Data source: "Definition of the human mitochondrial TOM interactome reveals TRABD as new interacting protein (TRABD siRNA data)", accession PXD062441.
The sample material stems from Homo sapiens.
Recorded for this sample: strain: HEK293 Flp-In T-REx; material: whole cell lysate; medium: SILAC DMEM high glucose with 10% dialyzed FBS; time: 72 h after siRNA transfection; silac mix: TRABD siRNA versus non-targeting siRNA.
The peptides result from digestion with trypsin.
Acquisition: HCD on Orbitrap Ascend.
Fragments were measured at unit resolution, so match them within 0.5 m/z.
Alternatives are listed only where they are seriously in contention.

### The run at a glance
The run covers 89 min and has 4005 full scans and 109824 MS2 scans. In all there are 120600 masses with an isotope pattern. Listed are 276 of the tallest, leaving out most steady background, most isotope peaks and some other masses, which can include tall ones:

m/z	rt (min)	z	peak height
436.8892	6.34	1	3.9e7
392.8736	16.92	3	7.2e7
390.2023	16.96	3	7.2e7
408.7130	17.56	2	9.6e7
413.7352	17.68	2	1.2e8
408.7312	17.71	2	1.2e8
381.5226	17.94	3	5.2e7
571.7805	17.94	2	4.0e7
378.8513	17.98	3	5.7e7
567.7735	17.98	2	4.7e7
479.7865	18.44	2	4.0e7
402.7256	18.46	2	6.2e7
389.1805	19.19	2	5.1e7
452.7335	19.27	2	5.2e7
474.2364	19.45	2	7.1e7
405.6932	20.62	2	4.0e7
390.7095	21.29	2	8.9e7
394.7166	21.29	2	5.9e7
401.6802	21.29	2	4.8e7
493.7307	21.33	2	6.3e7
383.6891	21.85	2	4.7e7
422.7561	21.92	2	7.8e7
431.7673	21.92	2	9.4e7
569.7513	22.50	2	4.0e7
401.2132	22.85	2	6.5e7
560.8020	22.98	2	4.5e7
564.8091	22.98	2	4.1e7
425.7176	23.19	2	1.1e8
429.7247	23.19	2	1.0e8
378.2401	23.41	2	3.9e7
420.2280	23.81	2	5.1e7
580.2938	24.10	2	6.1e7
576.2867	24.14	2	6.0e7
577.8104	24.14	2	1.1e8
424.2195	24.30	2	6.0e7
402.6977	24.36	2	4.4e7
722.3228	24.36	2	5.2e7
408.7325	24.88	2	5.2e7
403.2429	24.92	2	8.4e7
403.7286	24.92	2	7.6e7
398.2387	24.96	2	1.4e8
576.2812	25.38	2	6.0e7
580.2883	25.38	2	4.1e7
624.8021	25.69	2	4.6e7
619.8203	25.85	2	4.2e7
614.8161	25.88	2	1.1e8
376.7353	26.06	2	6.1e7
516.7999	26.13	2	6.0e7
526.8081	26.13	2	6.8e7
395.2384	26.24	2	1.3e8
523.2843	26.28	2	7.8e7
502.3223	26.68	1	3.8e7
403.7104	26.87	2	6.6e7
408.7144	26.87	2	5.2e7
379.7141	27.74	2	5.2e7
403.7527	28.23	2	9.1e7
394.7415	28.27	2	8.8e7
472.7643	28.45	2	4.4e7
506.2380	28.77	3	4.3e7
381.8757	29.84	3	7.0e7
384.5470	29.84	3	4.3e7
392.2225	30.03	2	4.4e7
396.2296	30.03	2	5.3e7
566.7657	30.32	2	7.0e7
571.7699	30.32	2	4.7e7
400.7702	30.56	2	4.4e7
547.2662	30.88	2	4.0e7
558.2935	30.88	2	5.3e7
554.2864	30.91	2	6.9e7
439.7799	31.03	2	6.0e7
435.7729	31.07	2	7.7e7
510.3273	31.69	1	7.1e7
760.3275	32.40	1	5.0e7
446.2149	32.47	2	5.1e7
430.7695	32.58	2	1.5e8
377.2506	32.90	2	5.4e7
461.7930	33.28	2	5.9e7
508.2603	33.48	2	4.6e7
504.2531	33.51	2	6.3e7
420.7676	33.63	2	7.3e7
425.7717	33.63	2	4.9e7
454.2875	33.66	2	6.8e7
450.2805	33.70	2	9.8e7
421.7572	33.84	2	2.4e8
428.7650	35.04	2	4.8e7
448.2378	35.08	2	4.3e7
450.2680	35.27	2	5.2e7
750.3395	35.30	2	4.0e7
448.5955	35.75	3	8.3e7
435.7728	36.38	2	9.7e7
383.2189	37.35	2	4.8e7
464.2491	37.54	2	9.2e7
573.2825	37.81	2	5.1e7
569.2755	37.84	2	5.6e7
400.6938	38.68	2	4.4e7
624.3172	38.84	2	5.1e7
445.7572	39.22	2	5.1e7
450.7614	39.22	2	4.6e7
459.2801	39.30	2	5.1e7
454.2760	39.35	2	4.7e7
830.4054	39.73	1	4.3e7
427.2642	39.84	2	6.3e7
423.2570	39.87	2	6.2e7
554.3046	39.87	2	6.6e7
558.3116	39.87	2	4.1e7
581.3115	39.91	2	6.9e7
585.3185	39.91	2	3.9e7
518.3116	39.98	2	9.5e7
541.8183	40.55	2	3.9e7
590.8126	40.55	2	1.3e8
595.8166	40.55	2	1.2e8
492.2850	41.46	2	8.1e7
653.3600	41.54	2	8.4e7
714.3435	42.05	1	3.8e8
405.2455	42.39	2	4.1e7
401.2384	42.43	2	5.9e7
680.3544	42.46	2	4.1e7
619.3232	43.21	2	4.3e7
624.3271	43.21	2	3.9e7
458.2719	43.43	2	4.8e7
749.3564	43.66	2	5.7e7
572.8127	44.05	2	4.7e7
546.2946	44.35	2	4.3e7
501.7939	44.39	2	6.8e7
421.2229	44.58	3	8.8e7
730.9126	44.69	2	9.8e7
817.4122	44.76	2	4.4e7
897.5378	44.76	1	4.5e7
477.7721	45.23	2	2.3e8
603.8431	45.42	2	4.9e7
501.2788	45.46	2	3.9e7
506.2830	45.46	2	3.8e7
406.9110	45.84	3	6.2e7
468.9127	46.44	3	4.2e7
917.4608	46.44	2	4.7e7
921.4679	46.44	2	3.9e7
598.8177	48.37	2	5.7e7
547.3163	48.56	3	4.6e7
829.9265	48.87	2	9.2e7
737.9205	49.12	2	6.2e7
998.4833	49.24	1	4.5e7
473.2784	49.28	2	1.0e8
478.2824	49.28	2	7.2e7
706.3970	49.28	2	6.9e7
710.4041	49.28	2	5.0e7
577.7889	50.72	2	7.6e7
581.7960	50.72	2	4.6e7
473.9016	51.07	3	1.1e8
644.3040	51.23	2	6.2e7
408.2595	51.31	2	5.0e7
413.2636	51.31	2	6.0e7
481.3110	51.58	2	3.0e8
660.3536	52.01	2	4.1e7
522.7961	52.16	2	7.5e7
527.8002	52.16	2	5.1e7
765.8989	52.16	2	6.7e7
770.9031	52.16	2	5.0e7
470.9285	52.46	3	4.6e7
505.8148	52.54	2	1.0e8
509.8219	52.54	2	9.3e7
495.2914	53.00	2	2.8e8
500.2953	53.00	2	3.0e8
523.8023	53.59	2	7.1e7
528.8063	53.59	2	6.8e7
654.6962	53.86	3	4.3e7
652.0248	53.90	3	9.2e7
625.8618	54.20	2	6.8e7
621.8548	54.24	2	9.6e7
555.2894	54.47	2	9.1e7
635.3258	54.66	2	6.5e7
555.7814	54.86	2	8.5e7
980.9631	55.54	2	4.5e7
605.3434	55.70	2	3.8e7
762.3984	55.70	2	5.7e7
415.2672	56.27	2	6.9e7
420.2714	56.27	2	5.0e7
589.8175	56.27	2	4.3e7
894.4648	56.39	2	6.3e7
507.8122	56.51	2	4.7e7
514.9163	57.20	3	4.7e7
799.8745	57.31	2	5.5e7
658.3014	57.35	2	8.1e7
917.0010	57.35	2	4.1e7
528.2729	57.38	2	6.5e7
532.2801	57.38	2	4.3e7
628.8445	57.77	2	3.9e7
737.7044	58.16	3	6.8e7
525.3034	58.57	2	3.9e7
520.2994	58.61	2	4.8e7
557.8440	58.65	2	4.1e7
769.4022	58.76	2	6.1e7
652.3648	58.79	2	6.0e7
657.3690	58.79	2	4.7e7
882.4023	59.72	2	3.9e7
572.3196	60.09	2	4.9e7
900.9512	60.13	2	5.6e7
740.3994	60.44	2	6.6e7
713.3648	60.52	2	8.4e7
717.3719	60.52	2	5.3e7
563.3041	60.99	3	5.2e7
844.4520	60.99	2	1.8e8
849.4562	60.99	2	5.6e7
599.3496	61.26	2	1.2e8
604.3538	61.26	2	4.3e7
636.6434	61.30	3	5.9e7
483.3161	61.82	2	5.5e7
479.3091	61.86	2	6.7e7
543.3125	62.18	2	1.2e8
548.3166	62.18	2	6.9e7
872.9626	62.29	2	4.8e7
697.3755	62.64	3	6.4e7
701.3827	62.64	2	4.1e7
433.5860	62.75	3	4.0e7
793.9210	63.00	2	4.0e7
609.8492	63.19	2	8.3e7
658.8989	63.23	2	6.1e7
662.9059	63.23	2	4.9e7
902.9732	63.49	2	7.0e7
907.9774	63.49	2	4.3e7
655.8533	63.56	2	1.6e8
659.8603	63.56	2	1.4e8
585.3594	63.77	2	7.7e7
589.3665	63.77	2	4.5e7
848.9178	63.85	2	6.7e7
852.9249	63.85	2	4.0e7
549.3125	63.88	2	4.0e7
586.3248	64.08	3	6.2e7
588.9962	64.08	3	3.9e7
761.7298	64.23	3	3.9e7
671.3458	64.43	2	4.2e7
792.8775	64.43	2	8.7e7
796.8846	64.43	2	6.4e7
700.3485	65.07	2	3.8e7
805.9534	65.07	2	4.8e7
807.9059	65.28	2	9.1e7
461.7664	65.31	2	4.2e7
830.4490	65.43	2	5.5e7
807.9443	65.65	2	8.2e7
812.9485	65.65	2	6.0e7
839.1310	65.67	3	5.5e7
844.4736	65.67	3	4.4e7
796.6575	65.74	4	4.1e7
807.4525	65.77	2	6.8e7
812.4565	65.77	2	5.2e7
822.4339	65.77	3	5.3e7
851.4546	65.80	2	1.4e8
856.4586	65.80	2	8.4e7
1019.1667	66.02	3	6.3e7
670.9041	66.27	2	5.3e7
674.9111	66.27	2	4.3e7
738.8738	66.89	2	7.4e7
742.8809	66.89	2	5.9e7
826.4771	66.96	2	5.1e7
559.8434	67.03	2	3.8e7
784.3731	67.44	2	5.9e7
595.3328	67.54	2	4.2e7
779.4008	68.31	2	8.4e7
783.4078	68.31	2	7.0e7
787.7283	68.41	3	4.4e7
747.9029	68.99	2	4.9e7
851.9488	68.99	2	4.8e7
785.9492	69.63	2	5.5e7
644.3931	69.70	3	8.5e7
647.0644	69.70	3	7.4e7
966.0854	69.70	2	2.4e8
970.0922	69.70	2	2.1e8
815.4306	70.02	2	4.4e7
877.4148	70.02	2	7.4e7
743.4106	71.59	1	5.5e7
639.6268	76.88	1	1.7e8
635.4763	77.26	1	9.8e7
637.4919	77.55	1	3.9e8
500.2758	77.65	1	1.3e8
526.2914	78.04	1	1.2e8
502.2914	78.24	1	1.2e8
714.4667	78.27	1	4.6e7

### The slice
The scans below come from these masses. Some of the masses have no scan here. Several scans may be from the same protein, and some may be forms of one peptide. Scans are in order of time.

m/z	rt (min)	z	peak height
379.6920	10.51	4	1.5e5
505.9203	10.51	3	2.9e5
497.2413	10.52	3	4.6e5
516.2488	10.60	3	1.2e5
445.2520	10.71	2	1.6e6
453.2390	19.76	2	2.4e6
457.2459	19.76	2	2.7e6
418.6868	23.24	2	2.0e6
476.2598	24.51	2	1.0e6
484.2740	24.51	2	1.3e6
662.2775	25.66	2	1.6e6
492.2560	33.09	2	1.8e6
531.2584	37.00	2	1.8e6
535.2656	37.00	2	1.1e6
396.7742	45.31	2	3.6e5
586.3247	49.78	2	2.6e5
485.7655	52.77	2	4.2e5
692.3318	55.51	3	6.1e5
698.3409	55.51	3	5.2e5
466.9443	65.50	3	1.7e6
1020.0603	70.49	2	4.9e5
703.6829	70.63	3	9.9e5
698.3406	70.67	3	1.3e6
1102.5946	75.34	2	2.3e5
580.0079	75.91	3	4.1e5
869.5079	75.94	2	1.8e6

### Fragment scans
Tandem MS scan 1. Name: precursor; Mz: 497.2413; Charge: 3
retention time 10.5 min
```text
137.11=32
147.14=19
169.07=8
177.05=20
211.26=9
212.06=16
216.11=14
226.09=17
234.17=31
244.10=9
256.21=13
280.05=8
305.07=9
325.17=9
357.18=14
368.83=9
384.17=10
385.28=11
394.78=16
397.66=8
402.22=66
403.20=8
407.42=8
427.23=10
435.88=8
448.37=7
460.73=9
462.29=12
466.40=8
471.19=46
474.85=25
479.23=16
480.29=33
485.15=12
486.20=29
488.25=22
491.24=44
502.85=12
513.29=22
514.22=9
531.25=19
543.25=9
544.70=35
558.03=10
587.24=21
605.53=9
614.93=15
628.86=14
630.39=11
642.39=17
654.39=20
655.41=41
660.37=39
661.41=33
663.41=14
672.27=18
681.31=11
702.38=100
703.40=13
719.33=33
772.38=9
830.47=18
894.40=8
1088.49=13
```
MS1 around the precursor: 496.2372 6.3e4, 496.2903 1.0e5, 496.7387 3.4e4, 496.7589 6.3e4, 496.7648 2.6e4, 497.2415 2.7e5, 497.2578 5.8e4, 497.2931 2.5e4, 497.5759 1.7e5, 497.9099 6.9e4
Fragment matches: 147.14 is y1, 216.11 is y2-H2O, 234.17 is y2, 305.07 is y3, 357.18 is b3, 394.78 is y7^2+, 402.22 is y4, 403.20 is y4 iso1, 407.42 is b7-NH3^2+, 471.19 is b8-H2O^2+, 480.29 is b8^2+, 486.20 is b4, 491.24 is precursor-H2O^3+, 502.85 is y9^2+, 513.29 is y5-H2O, 531.25 is y5, 544.70 is b9^2+, 587.24 is b5, 628.86 is b11^2+, 660.37 is y6, 663.41 is b12-H2O^2+, 672.27 is b12^2+, 702.38 is b6, 703.40 is b6 iso1, 830.47 is b7, 1088.49 is b9
Likeliest peptide: AREETDKEEPASK
How sure: 99%

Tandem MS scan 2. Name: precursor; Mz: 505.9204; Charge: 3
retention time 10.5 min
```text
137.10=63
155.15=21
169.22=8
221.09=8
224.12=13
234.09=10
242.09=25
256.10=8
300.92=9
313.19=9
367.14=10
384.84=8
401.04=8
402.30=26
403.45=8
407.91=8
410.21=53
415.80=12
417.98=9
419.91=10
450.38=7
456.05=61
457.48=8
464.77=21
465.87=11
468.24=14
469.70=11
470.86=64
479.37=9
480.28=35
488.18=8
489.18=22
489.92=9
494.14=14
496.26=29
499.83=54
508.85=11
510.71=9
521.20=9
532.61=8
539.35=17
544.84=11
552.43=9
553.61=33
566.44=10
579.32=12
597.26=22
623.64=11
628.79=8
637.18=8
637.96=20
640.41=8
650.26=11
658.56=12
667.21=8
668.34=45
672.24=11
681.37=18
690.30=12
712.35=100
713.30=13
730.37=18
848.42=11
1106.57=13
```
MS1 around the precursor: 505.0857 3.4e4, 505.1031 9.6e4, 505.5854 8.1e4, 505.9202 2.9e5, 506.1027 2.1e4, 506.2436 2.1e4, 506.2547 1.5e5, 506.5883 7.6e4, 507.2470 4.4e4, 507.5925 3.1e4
Fragment matches: 137.10 is y1-H2O, 155.15 is y1, 224.12 is y2-H2O, 242.09 is y2, 313.19 is y3, 367.14 is b3, 410.21 is y4, 415.80 is b7-H2O^2+, 468.24 is a4, 480.28 is b8-H2O^2+, 489.18 is b8^2+, 496.26 is b4, 499.83 is precursor-H2O^3+, 510.71 is y9^2+, 539.35 is y5, 544.84 is b9-H2O^2+, 553.61 is b9^2+, 566.44 is y10-H2O^2+, 579.32 is b5-H2O, 597.26 is b5, 628.79 is b11-H2O^2+, 637.96 is b11^2+, 668.34 is y6, 681.37 is b12^2+, 712.35 is b6, 713.30 is b6 iso1, 848.42 is b7, 1106.57 is b9
Likeliest peptide: AR[+10.0083]EETDK[+8.0142]EEPASK[+8.0142]
How sure: 99%

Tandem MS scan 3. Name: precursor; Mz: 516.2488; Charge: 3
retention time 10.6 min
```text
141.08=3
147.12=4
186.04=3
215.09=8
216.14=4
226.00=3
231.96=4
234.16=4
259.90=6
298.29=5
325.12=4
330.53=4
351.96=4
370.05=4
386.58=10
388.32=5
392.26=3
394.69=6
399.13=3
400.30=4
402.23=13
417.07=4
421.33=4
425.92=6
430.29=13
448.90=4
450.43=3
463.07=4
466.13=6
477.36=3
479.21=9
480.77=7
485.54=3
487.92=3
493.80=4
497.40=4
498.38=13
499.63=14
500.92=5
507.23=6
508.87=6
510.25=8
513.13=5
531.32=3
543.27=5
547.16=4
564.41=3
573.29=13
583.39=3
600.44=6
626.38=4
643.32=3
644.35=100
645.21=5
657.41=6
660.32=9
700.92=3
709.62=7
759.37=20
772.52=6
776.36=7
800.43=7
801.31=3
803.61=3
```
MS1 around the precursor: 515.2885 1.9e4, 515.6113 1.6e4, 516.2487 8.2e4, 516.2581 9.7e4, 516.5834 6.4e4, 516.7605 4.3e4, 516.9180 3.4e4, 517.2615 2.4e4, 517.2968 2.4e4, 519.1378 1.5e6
Compared with scan 1, this peptide measures about 57.02 Da heavier. Shared peaks include that scan's y1, y2, y4, y5 and y6. Shifted by that mass, divided by the ion's charge: scan 1's b4 to 543.27, b5 to 644.35, b6 to 759.37, b9^2+ to 573.29.
Fragment matches: 147.12 is y1, 234.16 is y2, 402.23 is y4, 499.63 is b8-H2O^2+, 510.25 is precursor-H2O^3+, 531.32 is y5, 543.27 is b4, 573.29 is b9^2+, 644.35 is b5, 645.21 is b5 iso1, 660.32 is y6, 759.37 is b6
Likeliest peptide: [+57.0215]-AREETDKEEPASK
How sure: 85%

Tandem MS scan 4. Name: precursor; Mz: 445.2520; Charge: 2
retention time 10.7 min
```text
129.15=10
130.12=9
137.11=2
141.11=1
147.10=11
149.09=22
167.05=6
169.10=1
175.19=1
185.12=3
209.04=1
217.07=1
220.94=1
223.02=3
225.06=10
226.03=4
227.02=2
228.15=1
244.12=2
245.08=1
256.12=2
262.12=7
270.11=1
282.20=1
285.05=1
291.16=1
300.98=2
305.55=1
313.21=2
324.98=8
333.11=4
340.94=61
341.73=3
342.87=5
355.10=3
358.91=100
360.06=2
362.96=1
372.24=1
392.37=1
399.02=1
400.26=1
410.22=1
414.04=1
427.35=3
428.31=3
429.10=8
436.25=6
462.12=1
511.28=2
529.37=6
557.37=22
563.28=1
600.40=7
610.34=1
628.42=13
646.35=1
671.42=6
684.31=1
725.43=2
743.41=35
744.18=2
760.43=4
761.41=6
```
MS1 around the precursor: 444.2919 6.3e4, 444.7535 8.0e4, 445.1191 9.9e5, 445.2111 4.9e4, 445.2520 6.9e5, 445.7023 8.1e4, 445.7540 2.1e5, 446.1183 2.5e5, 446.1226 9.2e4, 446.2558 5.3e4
Fragment matches: 129.15 is y1-H2O, 147.10 is y1, 244.12 is y2-H2O, 262.12 is y2, 428.31 is b4, 436.25 is precursor-H2O^2+, 600.40 is a6, 628.42 is b6, 743.41 is b7
Likeliest peptide: LINSSLDK
How sure: 95%

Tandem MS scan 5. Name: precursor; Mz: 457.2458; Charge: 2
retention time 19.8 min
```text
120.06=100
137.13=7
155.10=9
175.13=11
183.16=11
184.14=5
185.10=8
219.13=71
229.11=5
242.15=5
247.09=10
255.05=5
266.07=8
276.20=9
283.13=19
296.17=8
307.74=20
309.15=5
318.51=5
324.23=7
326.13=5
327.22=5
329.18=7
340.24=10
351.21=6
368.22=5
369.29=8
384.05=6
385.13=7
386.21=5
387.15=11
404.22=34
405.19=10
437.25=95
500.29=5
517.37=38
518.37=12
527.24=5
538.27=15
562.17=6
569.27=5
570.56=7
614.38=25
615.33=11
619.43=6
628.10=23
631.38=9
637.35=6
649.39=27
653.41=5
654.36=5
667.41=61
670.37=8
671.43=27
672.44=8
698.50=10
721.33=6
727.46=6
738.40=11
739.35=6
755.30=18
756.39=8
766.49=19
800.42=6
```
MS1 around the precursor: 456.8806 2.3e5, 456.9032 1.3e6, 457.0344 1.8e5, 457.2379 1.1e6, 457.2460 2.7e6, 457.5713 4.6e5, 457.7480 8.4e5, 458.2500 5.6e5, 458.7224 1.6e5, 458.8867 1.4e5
Fragment matches: 137.13 is y1-H2O, 155.10 is y1, 219.13 is a2, 229.11 is b2-H2O, 247.09 is b2, 266.07 is y2-NH3, 283.13 is y2, 340.24 is y3, 437.25 is y4, 538.27 is y5, 631.38 is b6, 667.41 is y6, 766.49 is y7
Likeliest peptide: FVETPGQK[+8.0142]
How sure: 99%

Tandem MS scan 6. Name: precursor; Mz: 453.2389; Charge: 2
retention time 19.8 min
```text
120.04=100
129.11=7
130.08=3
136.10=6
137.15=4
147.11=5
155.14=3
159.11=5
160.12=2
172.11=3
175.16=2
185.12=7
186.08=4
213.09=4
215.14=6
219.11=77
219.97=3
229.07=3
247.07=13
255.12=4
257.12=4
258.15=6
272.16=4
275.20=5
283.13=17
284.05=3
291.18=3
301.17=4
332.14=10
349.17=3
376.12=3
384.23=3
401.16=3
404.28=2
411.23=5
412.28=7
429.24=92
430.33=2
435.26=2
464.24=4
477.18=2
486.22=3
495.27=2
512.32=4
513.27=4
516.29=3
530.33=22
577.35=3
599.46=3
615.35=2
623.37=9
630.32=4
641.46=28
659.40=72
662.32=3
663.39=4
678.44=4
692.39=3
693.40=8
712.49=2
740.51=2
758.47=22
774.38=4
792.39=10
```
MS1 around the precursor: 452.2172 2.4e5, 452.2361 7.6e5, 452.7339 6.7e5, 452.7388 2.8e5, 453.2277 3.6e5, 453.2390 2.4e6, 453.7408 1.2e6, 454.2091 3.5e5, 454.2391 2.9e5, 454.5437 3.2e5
Against scan 5, this peptide measures about 8.01 Da lighter. Recurring here: that scan's b2. Shifted by that mass: that scan's y1 to 147.11, y2 to 275.20, y3 to 332.14, y4 to 429.24, y5 to 530.33.
Fragment matches: 129.11 is y1-H2O, 147.11 is y1, 219.11 is a2, 229.07 is b2-H2O, 247.07 is b2, 258.15 is y2-NH3, 275.20 is y2, 332.14 is y3, 376.12 is b3, 429.24 is y4, 430.33 is y4 iso1, 477.18 is b4, 512.32 is y5-H2O, 530.33 is y5, 659.40 is y6, 758.47 is y7
Likeliest peptide: FVETPGQK
How sure: 99%

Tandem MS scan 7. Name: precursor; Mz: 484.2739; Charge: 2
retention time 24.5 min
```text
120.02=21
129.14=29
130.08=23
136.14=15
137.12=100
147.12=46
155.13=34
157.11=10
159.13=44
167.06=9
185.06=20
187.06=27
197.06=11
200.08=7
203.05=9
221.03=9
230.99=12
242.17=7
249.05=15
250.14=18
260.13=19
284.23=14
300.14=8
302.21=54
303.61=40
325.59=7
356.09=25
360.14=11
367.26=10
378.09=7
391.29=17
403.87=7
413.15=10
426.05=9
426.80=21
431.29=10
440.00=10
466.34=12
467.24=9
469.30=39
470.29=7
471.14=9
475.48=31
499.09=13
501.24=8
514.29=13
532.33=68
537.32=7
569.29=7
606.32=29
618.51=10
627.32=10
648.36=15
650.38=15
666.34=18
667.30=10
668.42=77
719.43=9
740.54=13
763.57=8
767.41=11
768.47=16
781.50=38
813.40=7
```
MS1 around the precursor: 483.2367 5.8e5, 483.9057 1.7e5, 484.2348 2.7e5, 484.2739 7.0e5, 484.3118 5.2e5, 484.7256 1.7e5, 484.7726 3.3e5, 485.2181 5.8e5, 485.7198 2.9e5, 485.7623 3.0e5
Fragment matches: 120.02 is imm. F, 137.12 is y1-H2O, 155.13 is y1, 159.13 is a2, 187.06 is b2, 284.23 is y2-H2O, 300.14 is b3, 302.21 is y2, 391.29 is y6^2+, 426.80 is y7^2+, 431.29 is y3, 475.48 is precursor-H2O^2+, 514.29 is y4-H2O, 532.33 is y4, 537.32 is b5, 648.36 is b6-H2O, 650.38 is y5-H2O, 666.34 is b6, 667.30 is b6 iso1, 668.42 is y5, 763.57 is y6-H2O, 781.50 is y6, 813.40 is b7
Likeliest peptide: DALK[+8.0142]TEFK[+8.0142]
How sure: 99%

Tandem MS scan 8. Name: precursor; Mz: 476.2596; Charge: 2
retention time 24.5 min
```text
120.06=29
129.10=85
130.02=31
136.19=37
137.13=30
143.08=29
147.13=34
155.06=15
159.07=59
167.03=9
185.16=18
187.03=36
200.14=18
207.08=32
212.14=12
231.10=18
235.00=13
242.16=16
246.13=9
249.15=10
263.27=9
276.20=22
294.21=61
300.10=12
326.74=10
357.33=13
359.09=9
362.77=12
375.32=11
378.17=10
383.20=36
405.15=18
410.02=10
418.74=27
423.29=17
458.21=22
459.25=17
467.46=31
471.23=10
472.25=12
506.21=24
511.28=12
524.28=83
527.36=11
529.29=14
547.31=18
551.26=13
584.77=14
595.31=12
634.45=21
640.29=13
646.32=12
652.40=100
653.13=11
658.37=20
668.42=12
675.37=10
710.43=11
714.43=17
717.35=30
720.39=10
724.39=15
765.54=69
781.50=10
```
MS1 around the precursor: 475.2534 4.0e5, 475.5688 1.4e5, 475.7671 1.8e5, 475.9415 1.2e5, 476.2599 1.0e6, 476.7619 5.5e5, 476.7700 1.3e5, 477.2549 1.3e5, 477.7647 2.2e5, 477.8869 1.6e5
Relative to scan 7, the neutral mass is about 16.03 Da lighter. Shared peaks include scan 7's b2 and b3. Shifted by that mass, divided by the ion's charge: scan 7's y5 to 652.40, y6 to 765.54, y6^2+ to 383.20, y7^2+ to 418.74.
Fragment matches: 120.06 is imm. F, 129.10 is y1-H2O, 147.13 is y1, 159.07 is a2, 187.03 is b2, 276.20 is y2-H2O, 294.21 is y2, 300.10 is b3, 326.74 is y5^2+, 383.20 is y6^2+, 418.74 is y7^2+, 423.29 is y3, 467.46 is precursor-H2O^2+, 511.28 is b5-H2O, 524.28 is y4, 529.29 is b5, 652.40 is y5, 658.37 is b6, 765.54 is y6
Likeliest peptide: DALKTEFK
How sure: 99%

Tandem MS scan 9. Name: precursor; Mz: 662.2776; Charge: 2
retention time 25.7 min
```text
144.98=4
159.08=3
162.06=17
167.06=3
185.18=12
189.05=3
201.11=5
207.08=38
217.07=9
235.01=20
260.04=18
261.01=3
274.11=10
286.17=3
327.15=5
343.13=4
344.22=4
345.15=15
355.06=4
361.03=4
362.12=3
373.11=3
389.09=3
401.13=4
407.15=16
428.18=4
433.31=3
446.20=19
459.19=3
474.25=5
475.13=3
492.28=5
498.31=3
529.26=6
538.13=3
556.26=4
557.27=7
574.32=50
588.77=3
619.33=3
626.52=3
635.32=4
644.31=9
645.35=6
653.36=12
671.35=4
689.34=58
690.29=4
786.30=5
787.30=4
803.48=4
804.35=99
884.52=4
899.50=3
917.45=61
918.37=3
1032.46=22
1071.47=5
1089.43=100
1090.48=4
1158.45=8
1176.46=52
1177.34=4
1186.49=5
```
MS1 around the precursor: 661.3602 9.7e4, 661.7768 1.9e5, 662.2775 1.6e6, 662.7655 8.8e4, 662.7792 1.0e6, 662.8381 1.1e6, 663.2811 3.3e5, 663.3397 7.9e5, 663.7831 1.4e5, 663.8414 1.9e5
Fragment matches: 167.06 is y1-H2O, 185.18 is y1, 207.08 is a2, 217.07 is b2-H2O, 235.01 is b2, 274.11 is b3-H2O, 327.15 is y2-H2O, 345.15 is y2, 389.09 is b4-H2O, 407.15 is b4, 428.18 is y3-H2O, 446.20 is y3, 459.19 is y7^2+, 492.28 is a5, 556.26 is y4-H2O, 557.27 is y4-NH3, 574.32 is y4, 588.77 is y10^2+, 635.32 is b6, 653.36 is precursor-H2O^2+, 671.35 is y5-H2O, 689.34 is y5, 690.29 is y5 iso1, 786.30 is y6-H2O, 804.35 is y6, 899.50 is y7-H2O, 917.45 is y7, 918.37 is y7 iso1, 1032.46 is y8, 1071.47 is y9-H2O, 1089.43 is y9, 1090.48 is y9 iso1, 1158.45 is y10-H2O, 1176.46 is y10, 1177.34 is y10 iso1
Likeliest peptide: FSGDLDDQTC[+57.0215]R[+10.0083]
How sure: 99%

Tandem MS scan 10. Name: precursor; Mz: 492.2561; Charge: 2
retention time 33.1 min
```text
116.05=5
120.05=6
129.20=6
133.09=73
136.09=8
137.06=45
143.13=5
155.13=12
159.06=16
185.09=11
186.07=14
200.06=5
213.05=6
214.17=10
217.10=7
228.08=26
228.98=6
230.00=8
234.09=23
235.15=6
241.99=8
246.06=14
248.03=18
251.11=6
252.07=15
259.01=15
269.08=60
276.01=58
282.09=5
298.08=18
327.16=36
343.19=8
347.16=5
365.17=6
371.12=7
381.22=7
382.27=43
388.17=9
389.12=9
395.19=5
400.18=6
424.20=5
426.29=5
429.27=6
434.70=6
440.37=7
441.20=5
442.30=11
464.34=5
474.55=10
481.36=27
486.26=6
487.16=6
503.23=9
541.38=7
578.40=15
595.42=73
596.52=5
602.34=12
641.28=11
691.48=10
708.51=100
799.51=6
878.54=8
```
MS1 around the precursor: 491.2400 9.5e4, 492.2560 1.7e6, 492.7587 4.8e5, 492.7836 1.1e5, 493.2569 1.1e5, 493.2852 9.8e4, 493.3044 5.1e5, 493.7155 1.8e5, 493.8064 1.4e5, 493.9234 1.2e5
Fragment matches: 137.06 is y1-H2O, 155.13 is y1, 248.03 is a2, 251.11 is y2-H2O, 252.07 is y2-NH3, 269.08 is y2, 276.01 is b2, 365.17 is y3-NH3, 371.12 is b3-H2O, 382.27 is y3, 389.12 is b3, 464.34 is y4-NH3, 481.36 is y4, 486.26 is b4-NH3, 503.23 is b4, 578.40 is y5-NH3, 595.42 is y5, 596.52 is y5 iso1, 602.34 is b5, 691.48 is y6-NH3, 708.51 is y6
Likeliest peptide: DC[+57.0215]LNVLNK[+8.0142]
How sure: 99%

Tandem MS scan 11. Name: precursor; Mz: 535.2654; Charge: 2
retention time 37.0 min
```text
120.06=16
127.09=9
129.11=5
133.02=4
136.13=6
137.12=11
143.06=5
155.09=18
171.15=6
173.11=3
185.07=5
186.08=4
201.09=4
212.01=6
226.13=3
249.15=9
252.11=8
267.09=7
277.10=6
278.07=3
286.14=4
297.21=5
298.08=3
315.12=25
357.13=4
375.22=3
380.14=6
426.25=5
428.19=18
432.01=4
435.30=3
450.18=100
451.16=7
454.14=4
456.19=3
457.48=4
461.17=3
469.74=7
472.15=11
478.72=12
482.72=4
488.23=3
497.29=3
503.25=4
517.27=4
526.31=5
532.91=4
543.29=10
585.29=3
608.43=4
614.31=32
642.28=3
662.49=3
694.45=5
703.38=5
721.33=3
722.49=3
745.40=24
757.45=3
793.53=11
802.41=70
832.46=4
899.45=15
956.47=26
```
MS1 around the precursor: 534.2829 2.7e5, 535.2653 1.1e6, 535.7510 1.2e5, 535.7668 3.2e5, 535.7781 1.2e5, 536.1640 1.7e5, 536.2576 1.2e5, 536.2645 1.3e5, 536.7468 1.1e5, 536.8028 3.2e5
Fragment matches: 137.12 is y1-H2O, 143.06 is a2, 155.09 is y1, 171.15 is b2, 315.12 is y2, 428.19 is y3, 450.18 is y8^2+, 456.19 is b5, 478.72 is y9^2+, 543.29 is y4, 614.31 is y5, 642.28 is b7, 745.40 is y6, 802.41 is y7, 899.45 is y8, 956.47 is y9
Likeliest peptide: LGPGMADIC[+57.0215]K[+8.0142]
How sure: 99%

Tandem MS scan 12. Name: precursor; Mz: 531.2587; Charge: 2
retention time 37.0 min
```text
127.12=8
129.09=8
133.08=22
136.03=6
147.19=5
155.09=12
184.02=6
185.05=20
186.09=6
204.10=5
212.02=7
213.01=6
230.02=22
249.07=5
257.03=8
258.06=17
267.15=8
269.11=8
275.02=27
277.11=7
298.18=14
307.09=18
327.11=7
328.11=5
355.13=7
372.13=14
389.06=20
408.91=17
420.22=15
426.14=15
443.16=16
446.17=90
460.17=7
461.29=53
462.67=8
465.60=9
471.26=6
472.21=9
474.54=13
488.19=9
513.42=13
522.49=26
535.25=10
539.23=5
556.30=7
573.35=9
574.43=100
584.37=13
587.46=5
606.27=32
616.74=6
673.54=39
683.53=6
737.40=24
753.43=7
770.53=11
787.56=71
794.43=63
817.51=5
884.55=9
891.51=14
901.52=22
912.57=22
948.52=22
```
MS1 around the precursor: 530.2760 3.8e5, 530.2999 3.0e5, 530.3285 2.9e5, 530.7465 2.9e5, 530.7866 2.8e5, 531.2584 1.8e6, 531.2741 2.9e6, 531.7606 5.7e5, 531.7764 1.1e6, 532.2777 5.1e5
Compared with scan 11, the neutral mass is about 8.01 Da lighter. Moved by the same mass: scan 11's y1 to 147.19, y2 to 307.09, y3 to 420.22, y4 to 535.25, y5 to 606.27.
Fragment matches: 129.09 is y1-H2O, 147.19 is y1, 307.09 is y2, 420.22 is y3, 446.17 is y8^2+, 522.49 is precursor-H2O^2+, 535.25 is y4, 606.27 is y5, 737.40 is y6, 794.43 is y7, 891.51 is y8, 948.52 is y9
Likeliest peptide: LGPGMADIC[+57.0215]K
How sure: 99%

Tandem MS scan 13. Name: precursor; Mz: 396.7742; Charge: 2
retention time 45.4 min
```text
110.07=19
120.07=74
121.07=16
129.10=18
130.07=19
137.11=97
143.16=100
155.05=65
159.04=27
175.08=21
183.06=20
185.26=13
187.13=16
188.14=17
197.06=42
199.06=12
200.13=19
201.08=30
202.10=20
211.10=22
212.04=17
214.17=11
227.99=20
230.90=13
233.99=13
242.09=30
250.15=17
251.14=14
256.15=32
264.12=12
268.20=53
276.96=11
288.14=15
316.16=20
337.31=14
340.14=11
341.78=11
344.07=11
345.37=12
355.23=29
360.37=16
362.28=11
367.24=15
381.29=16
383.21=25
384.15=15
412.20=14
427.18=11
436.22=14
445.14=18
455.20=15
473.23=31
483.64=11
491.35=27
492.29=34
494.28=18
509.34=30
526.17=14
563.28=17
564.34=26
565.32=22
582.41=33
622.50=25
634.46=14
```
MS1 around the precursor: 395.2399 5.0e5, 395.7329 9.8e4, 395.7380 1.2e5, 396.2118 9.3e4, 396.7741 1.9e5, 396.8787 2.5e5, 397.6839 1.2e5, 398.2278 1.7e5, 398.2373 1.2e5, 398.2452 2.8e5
Fragment matches: 137.11 is y1-H2O, 155.05 is y1, 214.17 is a2, 242.09 is b2, 250.15 is y2-H2O, 268.20 is y2, 381.29 is y3, 412.20 is b4, 494.28 is y4
Likeliest peptide: QIGLLLK[+8.0142]
How sure: 75%

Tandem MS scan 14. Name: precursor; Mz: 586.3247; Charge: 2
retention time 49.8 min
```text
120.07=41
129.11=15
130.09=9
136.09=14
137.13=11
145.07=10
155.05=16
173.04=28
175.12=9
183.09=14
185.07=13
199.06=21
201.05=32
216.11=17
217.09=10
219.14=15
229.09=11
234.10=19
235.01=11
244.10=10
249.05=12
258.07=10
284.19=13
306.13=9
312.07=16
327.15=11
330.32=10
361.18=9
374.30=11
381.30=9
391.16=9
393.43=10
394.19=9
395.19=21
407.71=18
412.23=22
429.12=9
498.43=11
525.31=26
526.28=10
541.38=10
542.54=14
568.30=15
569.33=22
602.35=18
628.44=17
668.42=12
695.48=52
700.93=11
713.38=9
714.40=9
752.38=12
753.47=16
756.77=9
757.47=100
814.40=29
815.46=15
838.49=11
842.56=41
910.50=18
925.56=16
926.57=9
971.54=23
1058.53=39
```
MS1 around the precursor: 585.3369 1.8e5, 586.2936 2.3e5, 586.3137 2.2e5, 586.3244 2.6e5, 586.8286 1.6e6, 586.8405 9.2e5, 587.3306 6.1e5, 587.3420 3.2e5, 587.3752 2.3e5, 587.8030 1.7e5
Fragment matches: 120.07 is imm. F, 155.05 is y1, 173.04 is a2, 183.09 is b2-H2O, 201.05 is b2, 284.19 is y2, 312.07 is b3-H2O, 395.19 is y3-NH3, 412.23 is y3, 525.31 is y4, 526.28 is y4 iso1, 695.48 is y6, 842.56 is y7, 971.54 is y8, 1058.53 is y9
Likeliest peptide: LSEFGLIQEK[+8.0142]
How sure: 99%

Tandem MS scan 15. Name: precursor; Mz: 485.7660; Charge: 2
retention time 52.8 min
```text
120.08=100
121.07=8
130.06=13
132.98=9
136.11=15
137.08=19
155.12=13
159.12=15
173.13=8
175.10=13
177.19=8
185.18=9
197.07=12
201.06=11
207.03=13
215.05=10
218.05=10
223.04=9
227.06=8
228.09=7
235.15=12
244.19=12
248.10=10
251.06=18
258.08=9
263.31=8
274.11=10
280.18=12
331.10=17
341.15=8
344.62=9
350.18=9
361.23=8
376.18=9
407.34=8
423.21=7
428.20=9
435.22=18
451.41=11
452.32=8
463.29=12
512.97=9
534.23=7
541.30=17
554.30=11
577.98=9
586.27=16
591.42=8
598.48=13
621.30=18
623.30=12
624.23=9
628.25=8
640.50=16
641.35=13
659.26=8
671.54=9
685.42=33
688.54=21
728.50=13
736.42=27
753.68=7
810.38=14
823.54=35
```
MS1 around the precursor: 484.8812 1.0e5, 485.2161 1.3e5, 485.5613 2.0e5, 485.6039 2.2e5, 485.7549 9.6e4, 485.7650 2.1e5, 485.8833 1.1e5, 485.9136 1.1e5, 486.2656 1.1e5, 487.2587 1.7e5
Fragment matches: 132.98 is a1, 137.08 is y1-H2O, 155.12 is y1, 159.12 is imm. W, 218.05 is b2, 331.10 is b3, 341.15 is y2, 428.20 is y3, 541.30 is y4, 623.30 is y5-NH3, 640.50 is y5, 736.42 is y6-NH3, 810.38 is y7
Likeliest peptide: C[+57.0215]GLVLSWK[+8.0142]
How sure: 99%

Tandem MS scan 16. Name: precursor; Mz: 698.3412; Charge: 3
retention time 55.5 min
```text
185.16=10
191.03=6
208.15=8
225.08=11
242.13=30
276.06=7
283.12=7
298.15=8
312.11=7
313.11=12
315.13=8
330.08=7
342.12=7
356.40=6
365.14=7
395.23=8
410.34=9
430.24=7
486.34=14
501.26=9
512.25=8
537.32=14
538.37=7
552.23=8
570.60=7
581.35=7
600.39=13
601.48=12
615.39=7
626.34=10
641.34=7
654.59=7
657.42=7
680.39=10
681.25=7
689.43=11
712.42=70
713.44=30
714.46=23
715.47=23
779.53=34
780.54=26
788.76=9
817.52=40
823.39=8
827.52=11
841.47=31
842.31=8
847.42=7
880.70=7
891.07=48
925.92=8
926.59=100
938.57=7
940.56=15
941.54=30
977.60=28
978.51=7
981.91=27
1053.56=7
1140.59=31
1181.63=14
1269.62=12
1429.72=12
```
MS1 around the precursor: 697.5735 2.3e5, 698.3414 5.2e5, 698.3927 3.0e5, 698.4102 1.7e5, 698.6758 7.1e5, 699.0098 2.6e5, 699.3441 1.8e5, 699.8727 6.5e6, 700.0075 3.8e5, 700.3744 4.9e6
Fragment matches: 185.16 is y1, 225.08 is b2-NH3, 242.13 is b2, 298.15 is y2, 313.11 is b3, 486.34 is y4, 615.39 is y5, 712.42 is y6, 713.44 is y6 iso1, 715.47 is y11^2+, 788.76 is y12^2+, 817.52 is y13^2+, 823.39 is y7-H2O, 841.47 is y7, 842.31 is y7 iso1, 891.07 is y14^2+, 926.59 is y15^2+, 977.60 is y8, 978.51 is y8 iso1, 1140.59 is y9, 1269.62 is y10, 1429.72 is y11
Likeliest peptide: LQAFGFC[+57.0215]EYK[+8.0142]EPESTLR[+10.0083]
How sure: 99%

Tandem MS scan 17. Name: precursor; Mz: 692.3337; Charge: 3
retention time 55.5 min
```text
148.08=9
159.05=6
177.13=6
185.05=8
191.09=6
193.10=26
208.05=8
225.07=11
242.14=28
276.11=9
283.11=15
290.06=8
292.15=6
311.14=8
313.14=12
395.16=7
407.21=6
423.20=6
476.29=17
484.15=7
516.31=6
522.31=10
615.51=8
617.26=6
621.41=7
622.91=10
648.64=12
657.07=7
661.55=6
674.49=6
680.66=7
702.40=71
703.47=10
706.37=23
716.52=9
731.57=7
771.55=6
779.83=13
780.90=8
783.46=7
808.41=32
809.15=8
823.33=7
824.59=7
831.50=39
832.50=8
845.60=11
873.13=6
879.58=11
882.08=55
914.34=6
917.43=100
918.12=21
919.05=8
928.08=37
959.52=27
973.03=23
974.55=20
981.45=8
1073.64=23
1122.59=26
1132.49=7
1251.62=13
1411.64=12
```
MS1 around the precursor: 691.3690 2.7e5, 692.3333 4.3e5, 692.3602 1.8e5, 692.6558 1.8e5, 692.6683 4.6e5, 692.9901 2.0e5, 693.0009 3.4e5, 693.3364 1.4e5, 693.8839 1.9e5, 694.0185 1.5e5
Against scan 16, the neutral mass is about 18.02 Da lighter. Recurring here: that scan's b2 and b3. Shifted by that mass, divided by the ion's charge: that scan's y8 to 959.52, y9 to 1122.59, y10 to 1251.62, y11 to 1411.64, y11^2+ to 706.37.
Fragment matches: 225.07 is b2-NH3, 242.14 is b2, 313.14 is b3, 476.29 is y4, 622.91 is b10^2+, 702.40 is y6, 703.47 is y6 iso1, 706.37 is y11^2+, 779.83 is y12^2+, 808.41 is y13^2+, 831.50 is y7, 832.50 is y7 iso1, 882.08 is y14^2+, 917.43 is y15^2+, 959.52 is y8, 981.45 is y16^2+, 1122.59 is y9, 1251.62 is y10, 1411.64 is y11
Likeliest peptide: LQAFGFC[+57.0215]EYKEPESTLR
How sure: 99%

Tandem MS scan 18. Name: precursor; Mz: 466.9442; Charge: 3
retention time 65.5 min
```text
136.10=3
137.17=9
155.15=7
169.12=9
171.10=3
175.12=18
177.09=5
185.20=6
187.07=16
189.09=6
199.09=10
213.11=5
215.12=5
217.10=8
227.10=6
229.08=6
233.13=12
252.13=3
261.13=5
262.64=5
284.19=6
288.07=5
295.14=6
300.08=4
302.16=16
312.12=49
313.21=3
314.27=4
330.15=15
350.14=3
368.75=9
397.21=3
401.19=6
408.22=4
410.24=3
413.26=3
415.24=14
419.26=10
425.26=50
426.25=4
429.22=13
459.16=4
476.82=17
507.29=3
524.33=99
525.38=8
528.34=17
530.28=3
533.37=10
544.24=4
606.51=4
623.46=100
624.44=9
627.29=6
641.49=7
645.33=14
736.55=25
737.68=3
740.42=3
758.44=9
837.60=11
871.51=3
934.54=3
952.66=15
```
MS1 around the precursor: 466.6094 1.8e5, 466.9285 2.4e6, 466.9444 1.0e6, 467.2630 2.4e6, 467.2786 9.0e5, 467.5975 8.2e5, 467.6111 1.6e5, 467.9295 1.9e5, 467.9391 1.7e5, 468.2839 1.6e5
Fragment matches: 137.17 is y1-H2O, 155.15 is y1, 215.12 is b3^2+, 284.19 is y2-H2O, 300.08 is b2, 302.16 is y2, 401.19 is a3, 415.24 is y3, 429.22 is b3, 476.82 is y8-H2O^2+, 528.34 is y4, 530.28 is b4, 627.29 is b5-H2O, 641.49 is y5, 645.33 is b5, 758.44 is b6, 871.51 is b7
Likeliest peptide: YK[+8.0142]ETDLLILFK[+8.0142]
How sure: 99%

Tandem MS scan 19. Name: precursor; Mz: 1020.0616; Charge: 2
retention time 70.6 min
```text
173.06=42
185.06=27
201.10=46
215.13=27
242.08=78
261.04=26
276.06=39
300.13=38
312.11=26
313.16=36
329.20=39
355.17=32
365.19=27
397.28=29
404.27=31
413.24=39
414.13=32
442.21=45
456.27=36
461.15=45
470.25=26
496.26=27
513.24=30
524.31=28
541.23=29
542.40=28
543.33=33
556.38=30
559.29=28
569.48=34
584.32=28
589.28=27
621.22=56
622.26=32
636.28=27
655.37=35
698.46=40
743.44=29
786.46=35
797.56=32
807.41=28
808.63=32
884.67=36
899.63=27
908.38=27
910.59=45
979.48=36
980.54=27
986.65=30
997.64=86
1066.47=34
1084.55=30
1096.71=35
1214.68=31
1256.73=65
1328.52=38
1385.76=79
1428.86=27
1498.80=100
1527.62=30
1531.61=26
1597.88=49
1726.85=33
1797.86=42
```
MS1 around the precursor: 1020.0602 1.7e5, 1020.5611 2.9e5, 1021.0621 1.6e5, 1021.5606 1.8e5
Fragment matches: 242.08 is b2, 313.16 is b3, 355.17 is y3, 442.21 is b4, 456.27 is y4, 513.24 is a5, 524.31 is b5-NH3, 541.23 is b5, 569.48 is y5, 636.28 is b6-H2O, 698.46 is y6, 797.56 is y7, 899.63 is y16^2+, 910.59 is y8, 997.64 is y9, 1096.71 is y10, 1256.73 is y11, 1385.76 is y12, 1498.80 is y13, 1597.88 is y14, 1726.85 is y15, 1797.86 is y16
Likeliest peptide: LQAEVLEC[+57.0215]VSLVELTSLK[+8.0142]
How sure: 99%

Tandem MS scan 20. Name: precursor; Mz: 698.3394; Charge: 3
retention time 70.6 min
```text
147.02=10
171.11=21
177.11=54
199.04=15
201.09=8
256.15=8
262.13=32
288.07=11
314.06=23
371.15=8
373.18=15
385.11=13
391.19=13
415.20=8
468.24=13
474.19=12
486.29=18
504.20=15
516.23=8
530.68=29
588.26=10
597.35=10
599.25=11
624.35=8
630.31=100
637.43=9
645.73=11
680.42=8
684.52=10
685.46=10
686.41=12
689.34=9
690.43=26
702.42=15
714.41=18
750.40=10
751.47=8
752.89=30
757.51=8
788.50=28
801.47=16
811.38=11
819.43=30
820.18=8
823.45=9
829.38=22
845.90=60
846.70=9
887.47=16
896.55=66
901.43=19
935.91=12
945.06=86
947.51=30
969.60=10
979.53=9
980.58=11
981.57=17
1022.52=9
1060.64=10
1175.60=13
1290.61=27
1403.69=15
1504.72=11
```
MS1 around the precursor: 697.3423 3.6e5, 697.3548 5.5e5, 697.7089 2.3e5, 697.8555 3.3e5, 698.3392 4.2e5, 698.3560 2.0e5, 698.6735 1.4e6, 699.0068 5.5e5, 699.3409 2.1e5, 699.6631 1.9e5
Fragment matches: 147.02 is y1, 177.11 is a2, 262.13 is y2, 373.18 is y3-H2O, 385.11 is b4-H2O, 391.19 is y3, 486.29 is y4-H2O, 504.20 is y4, 588.26 is y9^2+, 630.31 is y16^3+, 645.73 is y10^2+, 690.43 is y5, 702.42 is y11^2+ or b13^2+, 752.89 is y12^2+, 788.50 is y13^2+, 801.47 is y6-H2O, 819.43 is y6, 845.90 is y14^2+, 887.47 is y15-H2O^2+, 896.55 is y15^2+, 945.06 is y16^2+, 947.51 is y7, 1060.64 is y8, 1175.60 is y9, 1290.61 is y10, 1403.69 is y11 or b13, 1504.72 is y12
Likeliest peptide: GFPTDATLDDIKEWLEDK
How sure: 99%

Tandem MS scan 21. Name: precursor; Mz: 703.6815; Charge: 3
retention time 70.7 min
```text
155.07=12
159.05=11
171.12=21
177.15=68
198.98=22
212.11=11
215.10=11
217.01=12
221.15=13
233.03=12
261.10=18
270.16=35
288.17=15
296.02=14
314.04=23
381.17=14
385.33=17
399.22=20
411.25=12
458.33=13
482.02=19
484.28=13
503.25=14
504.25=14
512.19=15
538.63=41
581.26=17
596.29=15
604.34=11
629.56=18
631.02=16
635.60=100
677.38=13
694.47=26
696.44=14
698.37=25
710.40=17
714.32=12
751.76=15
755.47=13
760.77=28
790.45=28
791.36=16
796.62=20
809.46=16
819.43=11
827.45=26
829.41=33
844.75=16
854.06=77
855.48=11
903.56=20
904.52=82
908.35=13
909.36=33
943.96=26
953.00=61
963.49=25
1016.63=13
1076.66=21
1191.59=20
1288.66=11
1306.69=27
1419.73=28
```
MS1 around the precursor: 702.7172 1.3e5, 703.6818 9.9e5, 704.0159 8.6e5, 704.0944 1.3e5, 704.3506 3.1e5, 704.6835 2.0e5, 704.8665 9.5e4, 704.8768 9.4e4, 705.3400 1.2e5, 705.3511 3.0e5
Against scan 20, this peptide measures about 16.03 Da heavier. Moved by the same mass, divided by the ion's charge: scan 20's y7 to 963.49, y8 to 1076.66, y9 to 1191.59, y9^2+ to 596.29, y10 to 1306.69.
Fragment matches: 155.07 is y1, 159.05 is imm. W, 177.15 is a2, 270.16 is y2, 381.17 is y3-H2O, 399.22 is y3, 512.19 is y4, 538.63 is y8^2+, 596.29 is y9^2+, 635.60 is y16^3+, 698.37 is y5, 710.40 is y11^2+, 760.77 is y12^2+, 790.45 is b14-H2O^2+, 796.62 is y13^2+, 827.45 is y6, 854.06 is y14^2+, 904.52 is y15^2+, 943.96 is y16-H2O^2+, 953.00 is y16^2+, 963.49 is y7, 1076.66 is y8, 1191.59 is y9, 1288.66 is y10-H2O, 1306.69 is y10, 1419.73 is y11
Likeliest peptide: GFPTDATLDDIK[+8.0142]EWLEDK[+8.0142]
How sure: 99%

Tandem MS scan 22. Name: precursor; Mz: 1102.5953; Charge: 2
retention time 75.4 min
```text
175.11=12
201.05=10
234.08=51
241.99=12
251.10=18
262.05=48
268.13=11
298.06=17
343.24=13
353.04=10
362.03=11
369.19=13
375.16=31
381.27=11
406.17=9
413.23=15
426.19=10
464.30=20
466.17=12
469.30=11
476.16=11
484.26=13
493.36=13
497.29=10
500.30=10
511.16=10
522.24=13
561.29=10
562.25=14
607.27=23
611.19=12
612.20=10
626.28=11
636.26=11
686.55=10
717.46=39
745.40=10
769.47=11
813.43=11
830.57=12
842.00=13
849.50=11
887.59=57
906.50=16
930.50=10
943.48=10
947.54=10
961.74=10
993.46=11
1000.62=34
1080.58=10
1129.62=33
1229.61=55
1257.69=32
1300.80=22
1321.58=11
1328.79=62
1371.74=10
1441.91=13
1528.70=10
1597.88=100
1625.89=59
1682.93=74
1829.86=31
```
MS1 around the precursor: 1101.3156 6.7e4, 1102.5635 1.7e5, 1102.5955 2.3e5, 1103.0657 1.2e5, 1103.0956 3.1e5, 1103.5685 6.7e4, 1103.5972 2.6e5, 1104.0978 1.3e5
Fragment matches: 175.11 is y1, 234.08 is a2, 262.05 is b2, 375.16 is b3, 500.30 is y4, 522.24 is b4, 561.29 is b5-H2O, 562.25 is b5-NH3, 717.46 is y6, 745.40 is b7-H2O, 813.43 is y7-NH3 or y15^2+, 830.57 is y7, 842.00 is y16^2+, 887.59 is y8, 906.50 is y17-H2O^2+, 930.50 is b9-NH3, 947.54 is b9, 1000.62 is y9, 1129.62 is y10, 1257.69 is y11, 1328.79 is y12, 1441.91 is y13, 1528.70 is y14, 1625.89 is y15, 1682.93 is y16, 1829.86 is y17
Likeliest peptide: [+57.0215]-GFLFGPSLAQELGLGC[+57.0215]VLIR
How sure: 45%

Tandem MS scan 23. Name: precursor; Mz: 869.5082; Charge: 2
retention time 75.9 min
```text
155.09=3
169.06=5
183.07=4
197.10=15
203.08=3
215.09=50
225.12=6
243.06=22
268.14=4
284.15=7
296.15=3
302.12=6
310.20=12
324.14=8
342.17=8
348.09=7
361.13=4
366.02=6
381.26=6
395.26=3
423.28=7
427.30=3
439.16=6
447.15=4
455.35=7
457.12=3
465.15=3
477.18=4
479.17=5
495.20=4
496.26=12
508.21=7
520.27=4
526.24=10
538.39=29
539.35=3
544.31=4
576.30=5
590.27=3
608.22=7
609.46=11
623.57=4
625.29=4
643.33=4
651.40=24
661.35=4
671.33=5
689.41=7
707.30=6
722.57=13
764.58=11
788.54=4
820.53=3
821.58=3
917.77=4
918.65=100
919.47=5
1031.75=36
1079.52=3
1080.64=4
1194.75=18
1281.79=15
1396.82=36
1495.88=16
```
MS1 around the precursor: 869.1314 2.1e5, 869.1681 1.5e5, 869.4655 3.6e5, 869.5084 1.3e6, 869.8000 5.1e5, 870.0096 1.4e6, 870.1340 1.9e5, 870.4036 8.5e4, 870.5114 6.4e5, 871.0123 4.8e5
Fragment matches: 155.09 is y1, 215.09 is a2, 225.12 is b2-H2O, 243.06 is b2, 268.14 is y2, 324.14 is b3-H2O, 342.17 is b3, 381.26 is y3, 439.16 is b4-H2O, 457.12 is b4, 496.26 is y4, 526.24 is b5-H2O, 544.31 is b5, 609.46 is y5, 689.41 is b6-H2O, 707.30 is b6, 722.57 is y6, 820.53 is b7, 918.65 is y8, 919.47 is y8 iso1, 1031.75 is y9, 1194.75 is y10, 1281.79 is y11, 1396.82 is y12, 1495.88 is y13
Likeliest peptide: EIVDSYLPVILDIIK[+8.0142]
How sure: 99%

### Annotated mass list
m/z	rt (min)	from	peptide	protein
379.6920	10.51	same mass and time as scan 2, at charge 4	AR[+10.0083]EETDK[+8.0142]EEPASK[+8.0142]	SSB
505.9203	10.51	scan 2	AR[+10.0083]EETDK[+8.0142]EEPASK[+8.0142]	SSB
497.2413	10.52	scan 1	AREETDKEEPASK	SSB
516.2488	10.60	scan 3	[+57.0215]-AREETDKEEPASK	SSB
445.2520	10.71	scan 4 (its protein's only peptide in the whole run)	LINSSLDK	LMNTD1 (rests on one peptide)
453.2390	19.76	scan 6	FVETPGQK	SSB
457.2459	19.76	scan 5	FVETPGQK[+8.0142]	SSB
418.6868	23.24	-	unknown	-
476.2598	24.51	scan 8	DALKTEFK	ATP5F1EP2 (or a close relative)
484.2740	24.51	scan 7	DALK[+8.0142]TEFK[+8.0142]	ATP5F1EP2 (or a close relative)
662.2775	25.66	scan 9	FSGDLDDQTC[+57.0215]R[+10.0083]	SSB
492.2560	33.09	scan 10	DC[+57.0215]LNVLNK[+8.0142]	PFDN5
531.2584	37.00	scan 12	LGPGMADIC[+57.0215]K	PSAP
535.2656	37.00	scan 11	LGPGMADIC[+57.0215]K[+8.0142]	PSAP
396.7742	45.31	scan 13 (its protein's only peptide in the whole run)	QIGLLLK[+8.0142] (uncertain)	PCDHA6, if the peptide is right (rests on one peptide)
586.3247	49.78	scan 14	LSEFGLIQEK[+8.0142]	ACAD9
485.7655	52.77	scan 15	C[+57.0215]GLVLSWK[+8.0142]	RBM25
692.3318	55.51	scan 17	LQAFGFC[+57.0215]EYKEPESTLR	RBM25
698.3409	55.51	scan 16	LQAFGFC[+57.0215]EYK[+8.0142]EPESTLR[+10.0083]	RBM25
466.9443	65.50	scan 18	YK[+8.0142]ETDLLILFK[+8.0142]	SSB
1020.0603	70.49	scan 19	LQAEVLEC[+57.0215]VSLVELTSLK[+8.0142]	APRT
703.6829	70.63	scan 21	GFPTDATLDDIK[+8.0142]EWLEDK[+8.0142]	SSB
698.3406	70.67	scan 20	GFPTDATLDDIKEWLEDK	SSB
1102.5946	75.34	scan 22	[+57.0215]-GFLFGPSLAQELGLGC[+57.0215]VLIR (only a guess)	APRT, if the peptide is right
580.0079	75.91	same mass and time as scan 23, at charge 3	EIVDSYLPVILDIIK[+8.0142]	PSAP
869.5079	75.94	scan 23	EIVDSYLPVILDIIK[+8.0142]	PSAP

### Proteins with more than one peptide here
- Scans 1, 2, 3, 5, 6, 9, 18, 20 and 21: 5 peptides of Lupus La protein (SSB, P05455). These scans cover residues 117-134, 167-185, 236-246 and 385-397 of its 408 residues.
- Scans 11, 12 and 23: 2 peptides of Prosaposin (PSAP, P07602). These scans cover residues 108-122 and 233-242 of its 524 residues.
- Scans 15, 16 and 17: 2 peptides of RNA-binding protein 25 (RBM25, P49756). These scans cover residues 110-117 and 126-142 of its 843 residues.